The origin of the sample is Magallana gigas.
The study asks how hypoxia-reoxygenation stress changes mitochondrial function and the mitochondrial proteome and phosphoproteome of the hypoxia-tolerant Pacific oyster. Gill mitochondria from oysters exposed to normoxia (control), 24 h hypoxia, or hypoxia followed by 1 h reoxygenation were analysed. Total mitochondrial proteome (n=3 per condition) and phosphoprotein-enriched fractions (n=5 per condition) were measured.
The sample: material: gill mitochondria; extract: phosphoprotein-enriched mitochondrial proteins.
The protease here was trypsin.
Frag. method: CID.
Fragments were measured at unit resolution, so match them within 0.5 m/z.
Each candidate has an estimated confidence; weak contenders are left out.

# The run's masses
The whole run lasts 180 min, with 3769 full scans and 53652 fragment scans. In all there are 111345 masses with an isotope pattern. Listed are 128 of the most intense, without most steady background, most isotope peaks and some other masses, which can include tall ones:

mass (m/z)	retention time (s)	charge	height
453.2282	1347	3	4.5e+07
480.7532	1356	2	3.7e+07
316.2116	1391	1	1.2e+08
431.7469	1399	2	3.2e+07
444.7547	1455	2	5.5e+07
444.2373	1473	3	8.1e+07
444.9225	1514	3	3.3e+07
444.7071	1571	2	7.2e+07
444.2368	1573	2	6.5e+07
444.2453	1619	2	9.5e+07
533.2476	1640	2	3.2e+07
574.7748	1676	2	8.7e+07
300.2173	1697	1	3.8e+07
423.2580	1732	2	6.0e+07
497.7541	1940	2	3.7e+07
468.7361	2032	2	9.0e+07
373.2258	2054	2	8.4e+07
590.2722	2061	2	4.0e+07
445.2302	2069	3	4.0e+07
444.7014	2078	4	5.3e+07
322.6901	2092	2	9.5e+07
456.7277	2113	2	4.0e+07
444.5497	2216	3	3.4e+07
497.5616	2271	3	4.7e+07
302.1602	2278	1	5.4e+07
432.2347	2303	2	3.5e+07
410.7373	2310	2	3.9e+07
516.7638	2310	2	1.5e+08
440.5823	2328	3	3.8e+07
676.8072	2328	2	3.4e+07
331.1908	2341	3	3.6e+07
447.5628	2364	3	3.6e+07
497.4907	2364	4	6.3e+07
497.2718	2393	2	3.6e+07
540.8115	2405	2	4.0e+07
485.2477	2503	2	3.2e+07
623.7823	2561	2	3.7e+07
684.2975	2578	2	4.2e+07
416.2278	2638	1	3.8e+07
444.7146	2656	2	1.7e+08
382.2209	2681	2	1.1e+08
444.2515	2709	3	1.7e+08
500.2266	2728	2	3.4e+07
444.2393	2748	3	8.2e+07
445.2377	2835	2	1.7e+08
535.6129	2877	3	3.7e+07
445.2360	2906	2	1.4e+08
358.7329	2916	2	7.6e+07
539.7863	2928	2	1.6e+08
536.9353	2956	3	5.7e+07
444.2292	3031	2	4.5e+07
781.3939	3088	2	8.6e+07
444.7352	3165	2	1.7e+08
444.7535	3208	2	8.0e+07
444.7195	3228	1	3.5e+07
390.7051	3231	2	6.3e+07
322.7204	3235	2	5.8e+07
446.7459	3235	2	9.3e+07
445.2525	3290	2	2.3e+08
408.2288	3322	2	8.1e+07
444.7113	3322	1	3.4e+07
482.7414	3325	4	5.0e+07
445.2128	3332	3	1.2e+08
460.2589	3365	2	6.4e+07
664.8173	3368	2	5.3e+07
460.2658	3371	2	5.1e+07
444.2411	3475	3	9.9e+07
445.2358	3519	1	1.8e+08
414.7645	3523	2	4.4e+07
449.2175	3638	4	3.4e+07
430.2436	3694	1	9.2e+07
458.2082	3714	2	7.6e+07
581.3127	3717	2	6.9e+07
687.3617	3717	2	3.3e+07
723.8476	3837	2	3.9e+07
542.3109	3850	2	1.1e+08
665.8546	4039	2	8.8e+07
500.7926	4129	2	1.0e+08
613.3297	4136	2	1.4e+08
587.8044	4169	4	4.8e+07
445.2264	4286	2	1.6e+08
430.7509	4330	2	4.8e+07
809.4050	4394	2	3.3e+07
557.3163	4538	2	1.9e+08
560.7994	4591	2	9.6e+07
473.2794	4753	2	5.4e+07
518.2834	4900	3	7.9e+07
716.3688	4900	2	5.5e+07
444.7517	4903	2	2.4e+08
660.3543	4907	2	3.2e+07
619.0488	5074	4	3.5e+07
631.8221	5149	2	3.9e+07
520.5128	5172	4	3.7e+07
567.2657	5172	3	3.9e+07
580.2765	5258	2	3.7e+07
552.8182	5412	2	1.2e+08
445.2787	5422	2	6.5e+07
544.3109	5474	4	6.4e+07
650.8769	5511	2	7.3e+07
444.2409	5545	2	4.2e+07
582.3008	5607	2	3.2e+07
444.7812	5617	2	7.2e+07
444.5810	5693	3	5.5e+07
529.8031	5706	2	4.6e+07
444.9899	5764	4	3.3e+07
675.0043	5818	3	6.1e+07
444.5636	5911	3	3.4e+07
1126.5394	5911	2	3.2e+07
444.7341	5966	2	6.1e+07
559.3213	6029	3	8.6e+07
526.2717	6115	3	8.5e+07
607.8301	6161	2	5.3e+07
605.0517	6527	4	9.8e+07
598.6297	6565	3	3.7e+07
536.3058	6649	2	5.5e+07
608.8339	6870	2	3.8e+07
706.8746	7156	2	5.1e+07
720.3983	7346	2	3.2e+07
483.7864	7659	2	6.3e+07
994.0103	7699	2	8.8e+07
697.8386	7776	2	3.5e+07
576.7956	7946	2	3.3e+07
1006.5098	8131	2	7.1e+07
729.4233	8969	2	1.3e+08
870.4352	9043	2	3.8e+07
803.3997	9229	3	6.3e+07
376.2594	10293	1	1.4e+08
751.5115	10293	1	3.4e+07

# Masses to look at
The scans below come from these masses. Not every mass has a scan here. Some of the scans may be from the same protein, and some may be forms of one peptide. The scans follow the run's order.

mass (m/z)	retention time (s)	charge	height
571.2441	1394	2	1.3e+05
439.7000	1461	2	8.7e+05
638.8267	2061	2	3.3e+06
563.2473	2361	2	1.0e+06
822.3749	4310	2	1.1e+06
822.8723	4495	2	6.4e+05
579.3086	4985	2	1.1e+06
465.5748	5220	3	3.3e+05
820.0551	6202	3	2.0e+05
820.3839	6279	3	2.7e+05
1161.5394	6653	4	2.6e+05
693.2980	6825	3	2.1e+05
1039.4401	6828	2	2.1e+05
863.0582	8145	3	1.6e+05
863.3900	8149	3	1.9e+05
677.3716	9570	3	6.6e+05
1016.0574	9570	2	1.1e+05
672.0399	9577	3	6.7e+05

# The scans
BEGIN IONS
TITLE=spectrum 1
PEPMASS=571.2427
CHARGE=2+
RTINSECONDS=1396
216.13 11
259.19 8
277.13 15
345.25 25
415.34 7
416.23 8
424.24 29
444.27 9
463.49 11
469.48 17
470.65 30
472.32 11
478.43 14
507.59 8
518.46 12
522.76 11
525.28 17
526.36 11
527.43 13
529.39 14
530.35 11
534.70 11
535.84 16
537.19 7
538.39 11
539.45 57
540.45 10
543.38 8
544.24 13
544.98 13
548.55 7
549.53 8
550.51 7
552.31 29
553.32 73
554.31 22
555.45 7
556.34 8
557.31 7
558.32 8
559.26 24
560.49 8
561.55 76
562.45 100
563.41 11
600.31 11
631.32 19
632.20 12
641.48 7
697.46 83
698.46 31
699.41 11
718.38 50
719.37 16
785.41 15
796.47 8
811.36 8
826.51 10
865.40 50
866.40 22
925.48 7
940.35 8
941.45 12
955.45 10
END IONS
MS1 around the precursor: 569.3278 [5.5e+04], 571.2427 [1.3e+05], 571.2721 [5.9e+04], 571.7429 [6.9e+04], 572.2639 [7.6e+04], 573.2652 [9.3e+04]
Best candidate: M(+15.99)EFSSENGPK (prob. 0.98)
Annotated peaks: 415.34 y4, 544.24 y5, 631.32 y6, 718.38 y7, 865.40 y8, 277.13 b2, 424.24 b3, 259.19 b2-H2O, 562.45 precursor-H2O++, 719.37 y7 isotope, 866.40 y8 isotope

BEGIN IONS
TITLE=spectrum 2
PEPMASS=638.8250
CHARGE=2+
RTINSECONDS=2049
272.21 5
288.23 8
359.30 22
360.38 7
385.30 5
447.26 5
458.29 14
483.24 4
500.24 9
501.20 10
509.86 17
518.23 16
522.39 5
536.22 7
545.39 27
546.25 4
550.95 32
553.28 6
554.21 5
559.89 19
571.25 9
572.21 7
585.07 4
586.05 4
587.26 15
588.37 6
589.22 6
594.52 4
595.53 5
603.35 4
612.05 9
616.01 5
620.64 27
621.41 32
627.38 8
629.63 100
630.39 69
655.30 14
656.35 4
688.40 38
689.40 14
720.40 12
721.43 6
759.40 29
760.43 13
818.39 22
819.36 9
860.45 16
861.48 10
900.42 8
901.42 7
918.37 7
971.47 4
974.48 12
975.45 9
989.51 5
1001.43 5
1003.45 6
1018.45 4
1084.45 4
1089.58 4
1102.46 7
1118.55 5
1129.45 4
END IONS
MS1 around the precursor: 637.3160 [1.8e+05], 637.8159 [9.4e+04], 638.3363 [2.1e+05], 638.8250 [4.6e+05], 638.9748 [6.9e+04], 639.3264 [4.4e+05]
Best candidate: SAGSNTATEVAIR (prob. 0.99)
Annotated peaks: 288.23 y2, 359.30 y3, 458.29 y4, 587.26 y5, 688.40 y6, 759.40 y7, 860.45 y8, 974.48 y9, 1118.55 y11, 559.89 y11++, 518.23 b6, 589.22 b7, 819.36 b9, 918.37 b10, 989.51 b11, 1102.46 b12, 550.95 y11-H2O++, 500.24 b6-H2O, 501.20 b6-NH3, 571.25 b7-H2O, 900.42 b10-H2O, 971.47 b11-H2O, 1084.45 b12-H2O, 629.63 precursor-H2O++, 360.38 y3 isotope, 588.37 y5 isotope, 689.40 y6 isotope, 760.43 y7 isotope, 861.48 y8 isotope, 975.45 y9 isotope

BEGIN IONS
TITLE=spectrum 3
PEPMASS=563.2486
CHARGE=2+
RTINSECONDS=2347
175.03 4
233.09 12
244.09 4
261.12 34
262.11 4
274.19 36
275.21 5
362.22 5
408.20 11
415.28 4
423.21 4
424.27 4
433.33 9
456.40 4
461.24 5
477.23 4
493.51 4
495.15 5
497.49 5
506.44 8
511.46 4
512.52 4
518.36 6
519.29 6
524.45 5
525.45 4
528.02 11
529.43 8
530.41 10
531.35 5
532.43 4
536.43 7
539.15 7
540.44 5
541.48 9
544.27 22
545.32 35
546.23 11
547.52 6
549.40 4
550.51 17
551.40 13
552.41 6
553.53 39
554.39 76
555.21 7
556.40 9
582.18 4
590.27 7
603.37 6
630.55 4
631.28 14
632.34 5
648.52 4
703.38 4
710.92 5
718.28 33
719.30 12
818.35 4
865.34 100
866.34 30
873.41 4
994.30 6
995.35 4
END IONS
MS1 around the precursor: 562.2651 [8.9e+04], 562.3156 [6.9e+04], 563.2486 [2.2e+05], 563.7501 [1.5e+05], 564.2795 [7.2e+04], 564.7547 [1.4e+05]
Against scan 1, this peptide measures about 15.99 Da lighter. Shared peaks include that scan's y4, y5, y6, y7 and y8. Moved by the same mass: that scan's b2 to 261.12, b3 to 408.20.
Best candidate: MEFSSENGPK (prob. 0.99)
Annotated peaks: 415.28 y4, 544.27 y5, 631.28 y6, 718.28 y7, 865.34 y8, 433.33 y8++, 261.12 b2, 408.20 b3, 495.15 b4, 582.18 b5, 477.23 b4-H2O, 233.09 a2, 554.39 precursor-H2O++, 632.34 y6 isotope, 719.30 y7 isotope, 866.34 y8 isotope

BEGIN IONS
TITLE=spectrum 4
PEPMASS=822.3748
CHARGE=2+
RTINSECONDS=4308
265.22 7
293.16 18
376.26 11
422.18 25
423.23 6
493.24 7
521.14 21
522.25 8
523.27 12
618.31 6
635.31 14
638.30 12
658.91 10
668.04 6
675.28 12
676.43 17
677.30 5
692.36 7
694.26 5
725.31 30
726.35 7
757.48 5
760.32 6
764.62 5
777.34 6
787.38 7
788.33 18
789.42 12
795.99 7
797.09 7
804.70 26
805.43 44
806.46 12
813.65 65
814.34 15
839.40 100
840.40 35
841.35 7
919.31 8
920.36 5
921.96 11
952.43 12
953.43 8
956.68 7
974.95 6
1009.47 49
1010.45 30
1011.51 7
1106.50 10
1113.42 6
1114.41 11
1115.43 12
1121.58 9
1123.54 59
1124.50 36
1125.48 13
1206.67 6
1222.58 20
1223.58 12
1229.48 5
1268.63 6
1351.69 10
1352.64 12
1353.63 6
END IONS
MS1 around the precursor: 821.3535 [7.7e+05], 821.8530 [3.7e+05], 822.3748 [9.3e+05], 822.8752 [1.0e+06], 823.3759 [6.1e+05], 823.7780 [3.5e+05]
Best candidate: YEEVNGINSDFTQK (prob. 0.90)
Annotated peaks: 376.26 y3, 523.27 y4, 638.30 y5, 725.31 y6, 839.40 y7, 952.43 y8, 1009.47 y9, 1123.54 y10, 1222.58 y11, 1351.69 y12, 676.43 y12++, 293.16 b2, 422.18 b3, 521.14 b4, 635.31 b5, 692.36 b6, 805.43 b7, 919.31 b8, 1121.58 b10, 1268.63 b11, 1106.50 y10-NH3, 618.31 b5-NH3, 675.28 b6-NH3, 787.38 b7-H2O, 788.33 b7-NH3, 1352.64 b12-NH3, 265.22 a2, 493.24 a4, 777.34 a7, 813.65 precursor-H2O++, 814.34 precursor-NH3++, 423.23 b3 isotope, 522.25 b4 isotope, 726.35 y6 isotope, 789.42 b7-NH3 isotope, 806.46 b7 isotope, 840.40 y7 isotope, 920.36 b8 isotope, 953.43 y8 isotope, 1010.45 y9 isotope, 1124.50 y10 isotope, 1223.58 y11 isotope, 1353.63 b12-NH3 isotope

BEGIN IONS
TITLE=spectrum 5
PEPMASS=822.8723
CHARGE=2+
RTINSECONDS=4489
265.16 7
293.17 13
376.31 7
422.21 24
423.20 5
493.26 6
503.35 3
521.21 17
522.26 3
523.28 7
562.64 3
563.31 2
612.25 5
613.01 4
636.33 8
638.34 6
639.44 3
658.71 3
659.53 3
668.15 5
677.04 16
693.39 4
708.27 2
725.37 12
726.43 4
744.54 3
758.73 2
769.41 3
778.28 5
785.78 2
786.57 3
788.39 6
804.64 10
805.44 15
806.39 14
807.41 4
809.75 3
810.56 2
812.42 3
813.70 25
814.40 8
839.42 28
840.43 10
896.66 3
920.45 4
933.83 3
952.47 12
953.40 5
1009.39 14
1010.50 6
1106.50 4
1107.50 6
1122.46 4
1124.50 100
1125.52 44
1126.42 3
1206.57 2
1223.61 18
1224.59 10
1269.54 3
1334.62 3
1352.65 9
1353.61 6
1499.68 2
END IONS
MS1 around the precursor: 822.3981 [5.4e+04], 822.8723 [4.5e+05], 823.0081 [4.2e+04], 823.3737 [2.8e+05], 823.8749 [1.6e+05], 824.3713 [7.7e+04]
Against scan 4, the neutral mass is about 0.99 Da heavier. The peaks in common include that scan's b4, y3, y4, y5, y6, y7, y8 and y9.
Best candidate: YEEVN(+0.98)GINSDFTQK (prob. 0.99)
Annotated peaks: 376.31 y3, 523.28 y4, 638.34 y5, 725.37 y6, 839.42 y7, 952.47 y8, 1009.39 y9, 1124.50 y10, 1223.61 y11, 1352.65 y12, 677.04 y12++, 293.17 b2, 422.21 b3, 521.21 b4, 636.33 b5, 693.39 b6, 806.39 b7, 920.45 b8, 1122.46 b10, 1269.54 b11, 708.27 y6-NH3, 1106.50 y10-H2O, 1107.50 y10-NH3, 1206.57 y11-NH3, 1334.62 y12-H2O, 503.35 b4-H2O, 788.39 b7-H2O, 265.16 a2, 493.26 a4, 813.70 precursor-H2O++, 423.20 b3 isotope, 522.26 b4 isotope, 639.44 y5 isotope, 726.43 y6 isotope, 807.41 b7 isotope, 840.43 y7 isotope, 953.40 y8 isotope, 1010.50 y9 isotope, 1125.52 y10 isotope, 1224.59 y11 isotope

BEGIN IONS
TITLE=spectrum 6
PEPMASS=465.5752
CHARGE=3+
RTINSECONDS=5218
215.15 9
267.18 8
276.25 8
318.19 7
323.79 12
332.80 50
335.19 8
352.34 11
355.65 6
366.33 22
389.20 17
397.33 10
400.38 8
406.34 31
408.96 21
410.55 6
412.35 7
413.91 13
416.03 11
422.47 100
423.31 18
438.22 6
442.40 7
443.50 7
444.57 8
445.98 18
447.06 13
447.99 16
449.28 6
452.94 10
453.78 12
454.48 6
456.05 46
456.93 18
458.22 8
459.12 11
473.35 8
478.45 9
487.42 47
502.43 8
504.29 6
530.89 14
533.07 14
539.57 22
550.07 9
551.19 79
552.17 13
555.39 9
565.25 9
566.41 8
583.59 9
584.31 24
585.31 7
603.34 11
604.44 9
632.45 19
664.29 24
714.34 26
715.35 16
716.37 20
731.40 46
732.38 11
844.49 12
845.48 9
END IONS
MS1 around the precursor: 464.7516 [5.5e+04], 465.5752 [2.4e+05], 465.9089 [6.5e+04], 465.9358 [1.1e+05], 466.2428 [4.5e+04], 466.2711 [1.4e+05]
Best candidate: KLGDGLFLESC(+57.02)R (prob. 0.99)
Annotated peaks: 335.19 y2, 551.19 y4, 276.25 y4++, 664.29 y5, 332.80 y5++, 406.34 y6++, 584.31 b6, 731.40 b7, 366.33 b7++, 844.49 b8, 422.47 b8++, 487.42 b9++, 530.89 b10++, 318.19 y2-NH3, 413.91 b8-H2O++, 552.17 y4 isotope, 585.31 b6 isotope, 732.38 b7 isotope

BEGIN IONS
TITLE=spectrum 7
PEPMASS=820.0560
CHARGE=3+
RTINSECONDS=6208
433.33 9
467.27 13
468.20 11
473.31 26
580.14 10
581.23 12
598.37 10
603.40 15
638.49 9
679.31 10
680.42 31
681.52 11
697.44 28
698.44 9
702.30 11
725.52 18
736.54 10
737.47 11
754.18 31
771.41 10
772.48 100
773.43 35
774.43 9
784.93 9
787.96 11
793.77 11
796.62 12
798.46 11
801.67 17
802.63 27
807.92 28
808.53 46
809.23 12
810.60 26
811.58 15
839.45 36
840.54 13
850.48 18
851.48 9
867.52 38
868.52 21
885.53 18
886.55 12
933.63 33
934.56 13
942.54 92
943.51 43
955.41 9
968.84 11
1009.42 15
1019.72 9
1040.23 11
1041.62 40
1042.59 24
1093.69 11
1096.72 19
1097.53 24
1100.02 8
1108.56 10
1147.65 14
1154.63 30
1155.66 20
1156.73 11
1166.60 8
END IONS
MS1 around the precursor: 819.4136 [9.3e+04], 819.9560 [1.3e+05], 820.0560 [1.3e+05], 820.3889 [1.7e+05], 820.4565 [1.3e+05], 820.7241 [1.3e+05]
Relative to scan 4, the neutral mass is about 814.41 Da heavier. The peaks in common include that scan's y5, y7 and y9.
Best candidate: EIWETRYEEVNGINSDFTQK (prob. 0.90)
Annotated peaks: 638.49 y5, 839.45 y7, 1009.42 y9, 1108.56 y18++, 754.18 b12++, 810.60 b13++, 867.52 b14++, 725.52 b11++ or y6, 840.54 y7 isotope

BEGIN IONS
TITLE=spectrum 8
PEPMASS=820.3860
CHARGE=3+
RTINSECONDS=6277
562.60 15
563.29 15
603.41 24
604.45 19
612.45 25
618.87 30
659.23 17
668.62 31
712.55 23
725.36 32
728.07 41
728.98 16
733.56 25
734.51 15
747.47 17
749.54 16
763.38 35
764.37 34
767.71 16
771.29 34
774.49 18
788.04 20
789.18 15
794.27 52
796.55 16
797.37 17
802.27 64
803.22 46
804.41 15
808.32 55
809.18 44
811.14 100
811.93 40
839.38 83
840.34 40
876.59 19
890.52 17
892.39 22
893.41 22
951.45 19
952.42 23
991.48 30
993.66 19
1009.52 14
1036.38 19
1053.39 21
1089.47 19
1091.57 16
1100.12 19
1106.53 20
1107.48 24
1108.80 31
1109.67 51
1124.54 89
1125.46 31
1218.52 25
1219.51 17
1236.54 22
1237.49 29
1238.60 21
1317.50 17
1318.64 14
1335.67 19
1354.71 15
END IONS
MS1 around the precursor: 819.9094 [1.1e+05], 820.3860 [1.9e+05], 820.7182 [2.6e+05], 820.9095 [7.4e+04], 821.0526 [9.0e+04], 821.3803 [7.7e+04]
Against scan 7, this peptide measures about 0.99 Da heavier. Shared peaks include that scan's y7, y9 and y18++.
Best candidate: EIWETRYEEVN(+0.98)GINSDFTQK (prob. 0.98)
Annotated peaks: 725.36 y6, 839.38 y7, 952.42 y8, 1009.52 y9, 1124.54 y10, 612.45 y11++, 951.45 y16++, 1108.80 y18++, 659.23 b5, 1107.48 b8, 1236.54 b9, 618.87 b9++, 1335.67 b10, 668.62 b10++, 811.14 b13++, 797.37 b6-H2O, 1089.47 b8-H2O, 1218.52 b9-H2O, 840.34 y7 isotope, 1125.46 y10 isotope, 1219.51 b9-H2O isotope

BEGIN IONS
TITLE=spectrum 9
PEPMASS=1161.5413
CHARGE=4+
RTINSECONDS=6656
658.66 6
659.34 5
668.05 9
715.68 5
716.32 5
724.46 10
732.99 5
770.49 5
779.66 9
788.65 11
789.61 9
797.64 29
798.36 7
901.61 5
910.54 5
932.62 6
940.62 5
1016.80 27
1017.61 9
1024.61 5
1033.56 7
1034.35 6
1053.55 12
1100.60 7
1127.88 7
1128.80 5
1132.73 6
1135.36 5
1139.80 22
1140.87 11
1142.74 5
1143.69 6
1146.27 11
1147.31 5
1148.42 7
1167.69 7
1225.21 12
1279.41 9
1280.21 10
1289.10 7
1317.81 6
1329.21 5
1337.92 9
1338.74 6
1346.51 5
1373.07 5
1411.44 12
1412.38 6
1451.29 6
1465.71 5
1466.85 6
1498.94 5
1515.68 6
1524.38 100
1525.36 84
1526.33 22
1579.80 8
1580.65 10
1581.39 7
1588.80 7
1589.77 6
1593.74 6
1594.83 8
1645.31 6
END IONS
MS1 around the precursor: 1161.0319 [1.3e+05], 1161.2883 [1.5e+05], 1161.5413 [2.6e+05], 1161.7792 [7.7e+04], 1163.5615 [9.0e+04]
Best candidate: EIFHNEGIHSTSIQPEFVQDPLEEGEENKTNC(+57.02)ILEC(+57.02)GPDK with an M+3 precursor (prob. 0.70); or EIFHNEGIHSTSIQPEFVQDPLEEGEEN(+0.98)KTNC(+57.02)ILEC(+57.02)GPDK with an M+2 precursor (prob. 0.10); or EIFHNEGIHSTSIQPEFVQDPLEEGEENKTN(+0.98)C(+57.02)ILEC(+57.02)GPDK with an M+2 precursor (prob. 0.10)
The 1 Da shift has two readings: isotope or deamidation.
Annotated peaks (best match): 1337.92 y23++, 1411.44 y24++, 1524.38 y26++, 1016.80 y26+++, 940.62 b8, 1465.71 b13, 1593.74 b14, 797.64 b14++, 910.54 b16++, 1033.56 b18++, 1594.83 b28-H2O++, 1146.27 b20-H2O++ or b30+++, 1279.41 y22-H2O++ or y22-NH3++

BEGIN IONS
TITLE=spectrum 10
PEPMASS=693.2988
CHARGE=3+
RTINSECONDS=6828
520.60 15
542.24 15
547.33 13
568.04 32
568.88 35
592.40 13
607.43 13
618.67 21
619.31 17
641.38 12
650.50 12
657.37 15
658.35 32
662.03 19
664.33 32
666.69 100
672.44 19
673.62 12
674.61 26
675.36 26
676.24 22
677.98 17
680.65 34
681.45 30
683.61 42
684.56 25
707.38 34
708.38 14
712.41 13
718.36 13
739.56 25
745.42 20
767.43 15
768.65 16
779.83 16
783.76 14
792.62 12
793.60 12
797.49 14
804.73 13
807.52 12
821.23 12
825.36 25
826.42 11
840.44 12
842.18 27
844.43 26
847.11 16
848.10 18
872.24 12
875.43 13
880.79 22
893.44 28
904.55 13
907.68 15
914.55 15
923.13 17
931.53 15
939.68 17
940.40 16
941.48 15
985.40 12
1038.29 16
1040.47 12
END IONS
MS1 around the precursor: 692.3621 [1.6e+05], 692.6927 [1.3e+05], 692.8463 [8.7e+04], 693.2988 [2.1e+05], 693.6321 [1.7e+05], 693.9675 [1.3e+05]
Best candidate: AQEFGMSSAEFWDQETSK (prob. 0.90)
Annotated peaks: 592.40 y5, 707.38 y6, 893.44 y7, 1040.47 y8, 923.13 b16++, 664.33 b6 or y11++, 875.43 y15++ or y7-H2O, 708.38 y6 isotope

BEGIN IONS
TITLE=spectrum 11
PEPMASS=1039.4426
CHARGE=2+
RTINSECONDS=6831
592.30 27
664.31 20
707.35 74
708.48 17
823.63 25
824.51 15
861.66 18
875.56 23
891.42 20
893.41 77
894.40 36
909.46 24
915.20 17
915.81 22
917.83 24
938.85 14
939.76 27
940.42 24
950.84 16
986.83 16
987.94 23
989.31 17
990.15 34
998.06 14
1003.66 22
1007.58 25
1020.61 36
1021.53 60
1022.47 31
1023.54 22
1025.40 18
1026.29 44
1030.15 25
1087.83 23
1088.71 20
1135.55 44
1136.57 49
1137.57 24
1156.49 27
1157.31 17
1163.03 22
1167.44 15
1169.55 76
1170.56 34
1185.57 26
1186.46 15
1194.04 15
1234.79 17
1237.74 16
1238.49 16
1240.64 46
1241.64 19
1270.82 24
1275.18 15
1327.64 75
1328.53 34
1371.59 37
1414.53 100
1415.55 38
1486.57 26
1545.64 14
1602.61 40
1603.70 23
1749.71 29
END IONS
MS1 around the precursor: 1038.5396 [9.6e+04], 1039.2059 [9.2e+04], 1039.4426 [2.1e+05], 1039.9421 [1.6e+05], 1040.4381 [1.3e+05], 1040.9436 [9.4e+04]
The same neutral mass as scan 10, in a different charge state and at about the same time. Recurring here: that scan's y5, y6 and y7.
Best candidate: AQEFGMSSAEFWDQETSK (prob. 0.99)
Annotated peaks: 592.30 y5, 707.35 y6, 893.41 y7, 1169.55 y9, 1240.64 y10, 1327.64 y11, 1414.53 y12, 1545.64 y13, 1602.61 y14, 1749.71 y15, 875.56 y15++, 664.31 b6, 909.46 b9, 1185.57 b11, 1371.59 b12, 1486.57 b13, 891.42 b9-H2O, 1167.44 b11-H2O, 708.48 y6 isotope, 894.40 y7 isotope, 1170.56 y9 isotope, 1186.46 b11 isotope, 1241.64 y10 isotope, 1328.53 y11 isotope, 1415.55 y12 isotope, 1603.70 y14 isotope

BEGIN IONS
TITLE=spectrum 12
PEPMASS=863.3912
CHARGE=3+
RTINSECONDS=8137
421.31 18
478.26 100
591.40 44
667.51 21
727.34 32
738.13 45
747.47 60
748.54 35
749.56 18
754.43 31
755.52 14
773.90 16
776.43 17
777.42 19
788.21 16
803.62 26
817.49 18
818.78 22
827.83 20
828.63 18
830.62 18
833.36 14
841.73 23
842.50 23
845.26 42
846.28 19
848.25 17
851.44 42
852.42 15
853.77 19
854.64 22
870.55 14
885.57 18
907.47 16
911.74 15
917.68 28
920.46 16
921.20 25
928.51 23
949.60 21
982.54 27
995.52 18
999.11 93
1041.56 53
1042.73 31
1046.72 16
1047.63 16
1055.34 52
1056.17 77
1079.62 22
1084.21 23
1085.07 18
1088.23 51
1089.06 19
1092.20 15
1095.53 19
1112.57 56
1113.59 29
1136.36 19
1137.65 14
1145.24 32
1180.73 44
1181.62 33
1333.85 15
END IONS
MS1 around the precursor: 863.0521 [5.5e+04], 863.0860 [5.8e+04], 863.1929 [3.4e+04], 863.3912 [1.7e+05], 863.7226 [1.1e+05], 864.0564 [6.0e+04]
Best candidate: NIANPTGM(+15.99)LLASC(+57.02)DMLDYIGC(+57.02)NK with an M+1 precursor (prob. 0.90)
Annotated peaks: 421.31 y3, 478.26 y4, 591.40 y5, 754.43 y6, 982.54 y8, 1113.59 y9, 773.90 y13++, 830.62 y14++, 1088.23 y19++, 1145.24 y20++, 1180.73 y21++, 928.51 b9, 1041.56 b10, 1112.57 b11, 738.13 b14++, 803.62 b15++, 917.68 b17++, 999.11 b18++, 1055.34 b19++, 1084.21 b20++, 1095.53 y9-H2O, 1046.72 b19-H2O++, 755.52 y6 isotope, 1042.73 b10 isotope

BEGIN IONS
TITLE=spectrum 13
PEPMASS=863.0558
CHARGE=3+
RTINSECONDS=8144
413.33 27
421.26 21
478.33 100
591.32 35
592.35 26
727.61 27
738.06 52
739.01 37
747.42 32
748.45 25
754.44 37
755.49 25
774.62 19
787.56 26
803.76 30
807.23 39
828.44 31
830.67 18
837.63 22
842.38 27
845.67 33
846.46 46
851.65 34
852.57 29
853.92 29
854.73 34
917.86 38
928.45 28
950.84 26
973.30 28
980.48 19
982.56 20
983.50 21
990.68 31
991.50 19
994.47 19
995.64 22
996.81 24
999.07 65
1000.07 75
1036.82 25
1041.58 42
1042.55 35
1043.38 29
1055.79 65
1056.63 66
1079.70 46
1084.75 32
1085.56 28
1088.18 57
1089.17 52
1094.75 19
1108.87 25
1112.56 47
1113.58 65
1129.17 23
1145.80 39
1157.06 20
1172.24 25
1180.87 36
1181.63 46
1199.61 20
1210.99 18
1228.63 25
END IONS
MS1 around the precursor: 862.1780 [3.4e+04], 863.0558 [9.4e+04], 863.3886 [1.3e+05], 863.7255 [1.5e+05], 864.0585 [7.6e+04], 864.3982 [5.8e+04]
Best candidate: NIANPTGM(+15.99)LLASC(+57.02)DMLDYIGC(+57.02)NK (prob. 0.99)
Annotated peaks: 421.26 y3, 478.33 y4, 591.32 y5, 754.44 y6, 982.56 y8, 1113.58 y9, 1228.63 y10, 830.67 y14++, 1088.18 y19++, 1180.87 y21++, 413.33 b4, 928.45 b9, 1041.58 b10, 1112.56 b11, 1199.61 b12, 738.06 b14++, 803.76 b15++, 917.86 b17++, 999.07 b18++, 1055.79 b19++, 1042.55 b10 isotope

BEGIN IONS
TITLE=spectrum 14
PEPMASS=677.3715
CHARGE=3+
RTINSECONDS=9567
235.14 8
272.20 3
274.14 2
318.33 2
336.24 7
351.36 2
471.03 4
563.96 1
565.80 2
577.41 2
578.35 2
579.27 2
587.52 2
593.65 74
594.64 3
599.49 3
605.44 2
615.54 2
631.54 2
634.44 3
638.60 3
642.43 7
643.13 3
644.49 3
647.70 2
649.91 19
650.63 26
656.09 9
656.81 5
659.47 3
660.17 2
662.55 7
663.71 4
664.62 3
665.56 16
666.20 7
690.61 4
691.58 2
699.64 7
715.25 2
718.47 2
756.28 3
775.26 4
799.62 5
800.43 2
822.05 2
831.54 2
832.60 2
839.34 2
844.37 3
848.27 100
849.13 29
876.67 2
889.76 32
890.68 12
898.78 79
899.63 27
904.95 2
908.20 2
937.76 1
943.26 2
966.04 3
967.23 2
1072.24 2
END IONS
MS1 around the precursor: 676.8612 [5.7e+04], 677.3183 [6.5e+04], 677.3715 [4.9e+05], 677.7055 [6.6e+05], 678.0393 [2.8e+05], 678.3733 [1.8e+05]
Best candidate: SM(+15.99)TPSLASAVEHLLLIFGK (prob. 0.99)
Annotated peaks: 351.36 y3, 577.41 y5, 471.03 y8++, 699.64 y13++, 756.28 y14++, 799.62 y15++, 848.27 y16++, 898.78 y17++, 235.14 b2, 336.24 b3, 889.76 y17-H2O++, 593.65 y17-H2O+++

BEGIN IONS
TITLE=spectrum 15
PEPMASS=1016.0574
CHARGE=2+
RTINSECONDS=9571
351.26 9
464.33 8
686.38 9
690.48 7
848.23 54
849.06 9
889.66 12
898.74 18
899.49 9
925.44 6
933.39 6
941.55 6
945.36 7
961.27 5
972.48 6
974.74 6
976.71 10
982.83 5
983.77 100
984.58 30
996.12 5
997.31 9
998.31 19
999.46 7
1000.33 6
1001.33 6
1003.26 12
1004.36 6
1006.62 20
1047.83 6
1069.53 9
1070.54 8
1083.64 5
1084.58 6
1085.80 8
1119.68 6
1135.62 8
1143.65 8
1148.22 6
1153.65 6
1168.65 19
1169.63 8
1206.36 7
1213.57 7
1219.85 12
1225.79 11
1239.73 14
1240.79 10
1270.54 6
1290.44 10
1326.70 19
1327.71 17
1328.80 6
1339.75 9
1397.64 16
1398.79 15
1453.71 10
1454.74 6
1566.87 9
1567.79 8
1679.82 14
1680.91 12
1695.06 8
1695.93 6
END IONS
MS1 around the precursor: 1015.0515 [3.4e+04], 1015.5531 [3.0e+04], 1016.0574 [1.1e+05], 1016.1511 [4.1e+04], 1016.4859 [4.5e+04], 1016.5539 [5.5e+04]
Best candidate: SM(+15.99)TPSLASAVEHLLLIFGK with an M+1 precursor (prob. 0.99)
Annotated peaks: 351.26 y3, 464.33 y4, 690.48 y6, 1069.53 y9, 1168.65 y10, 1239.73 y11, 1326.70 y12, 1397.64 y13, 1695.06 y16, 848.23 y16++, 898.74 y17++, 1453.71 b14, 1566.87 b15, 1679.82 b16, 889.66 y17-H2O++, 686.38 b7-H2O, 933.39 a10, 1006.62 precursor-H2O++, 1169.63 y10 isotope, 1240.79 y11 isotope, 1327.71 y12 isotope, 1398.79 y13 isotope, 1454.74 b14 isotope, 1567.79 b15 isotope, 1680.91 b16 isotope, 1695.93 y16 isotope

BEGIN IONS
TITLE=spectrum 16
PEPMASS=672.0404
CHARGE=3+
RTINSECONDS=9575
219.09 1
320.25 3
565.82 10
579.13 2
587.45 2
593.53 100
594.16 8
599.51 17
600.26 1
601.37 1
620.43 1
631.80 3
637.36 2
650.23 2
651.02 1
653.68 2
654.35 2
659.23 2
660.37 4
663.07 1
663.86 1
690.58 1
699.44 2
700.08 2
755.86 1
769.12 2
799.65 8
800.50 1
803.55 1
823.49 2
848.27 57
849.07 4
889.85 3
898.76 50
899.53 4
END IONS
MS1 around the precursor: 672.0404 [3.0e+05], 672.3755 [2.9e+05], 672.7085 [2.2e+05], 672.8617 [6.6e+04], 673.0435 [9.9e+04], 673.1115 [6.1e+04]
Against scan 14, the neutral mass is about 15.99 Da lighter. The peaks in common include that scan's y15++, y16++ and y17++. Moved by the same mass: that scan's b3 to 320.25.
Best candidate: SMTPSLASAVEHLLLIFGK (prob. 0.99)
Annotated peaks: 799.65 y15++, 848.27 y16++, 565.82 y16+++, 898.76 y17++, 599.51 y17+++, 320.25 b3, 593.53 y17-H2O+++, 660.37 a7

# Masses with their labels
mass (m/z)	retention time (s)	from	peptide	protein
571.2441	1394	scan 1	M(+15.99)EFSSENGPK	Uncharacterized protein (A0A8W8KR02)
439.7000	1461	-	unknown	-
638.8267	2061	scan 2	SAGSNTATEVAIR	Zinc transporter 1 (A0A8W8N332)
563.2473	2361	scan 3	MEFSSENGPK	Uncharacterized protein (A0A8W8KR02)
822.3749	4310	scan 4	YEEVNGINSDFTQK	Uncharacterized protein (A0A8W8KR02)
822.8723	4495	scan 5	YEEVN(+0.98)GINSDFTQK	Uncharacterized protein (A0A8W8KR02)
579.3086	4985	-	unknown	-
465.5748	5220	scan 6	KLGDGLFLESC(+57.02)R	Isocitrate dehydrogenase [NAD] subunit gamma, mitochondrial (K1QMF1)
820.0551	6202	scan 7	EIWETRYEEVNGINSDFTQK	Uncharacterized protein (A0A8W8KR02)
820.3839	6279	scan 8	EIWETRYEEVN(+0.98)GINSDFTQK	Uncharacterized protein (A0A8W8KR02)
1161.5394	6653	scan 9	EIFHNEGIHSTSIQPEFVQDPLEEGEENKTNC(+57.02)ILEC(+57.02)GPDK with an M+3 precursor (uncertain)	Zinc transporter 1 (A0A8W8N332)
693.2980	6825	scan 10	AQEFGMSSAEFWDQETSK	Uncharacterized protein (A0A8W8KR02)
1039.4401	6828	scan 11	AQEFGMSSAEFWDQETSK	Uncharacterized protein (A0A8W8KR02)
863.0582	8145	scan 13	NIANPTGM(+15.99)LLASC(+57.02)DMLDYIGC(+57.02)NK	Isocitrate dehydrogenase [NAD] subunit gamma, mitochondrial (K1QMF1) (or a close relative)
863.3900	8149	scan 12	NIANPTGM(+15.99)LLASC(+57.02)DMLDYIGC(+57.02)NK with an M+1 precursor	Isocitrate dehydrogenase [NAD] subunit gamma, mitochondrial (K1QMF1) (or a close relative)
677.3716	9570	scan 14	SM(+15.99)TPSLASAVEHLLLIFGK	Uncharacterized protein (A0A8W8KR02)
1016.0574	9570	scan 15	SM(+15.99)TPSLASAVEHLLLIFGK with an M+1 precursor	Uncharacterized protein (A0A8W8KR02)
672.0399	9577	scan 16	SMTPSLASAVEHLLLIFGK	Uncharacterized protein (A0A8W8KR02)

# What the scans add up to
- Scans 1, 3, 4, 5, 7, 8, 10, 11, 14, 15 and 16: 5 peptides of Uncharacterized protein (A0A8W8KR02, Magallana gigas). These scans cover residues 47-76, 78-96 and 109-126 of its 161 residues.
- Scans 2 and 9: 2 peptides of Zinc transporter 1 (A0A8W8N332, Magallana gigas). These scans cover residues 173-185 and 339-378 of its 426 residues.
- Scans 6, 12 and 13: 2 peptides of Isocitrate dehydrogenase [NAD] subunit gamma, mitochondrial (CGI_10003475, K1QMF1, Magallana gigas). These scans cover residues 189-200 and 284-306 of its 664 residues. 1 of the peptides could also come from a close relative.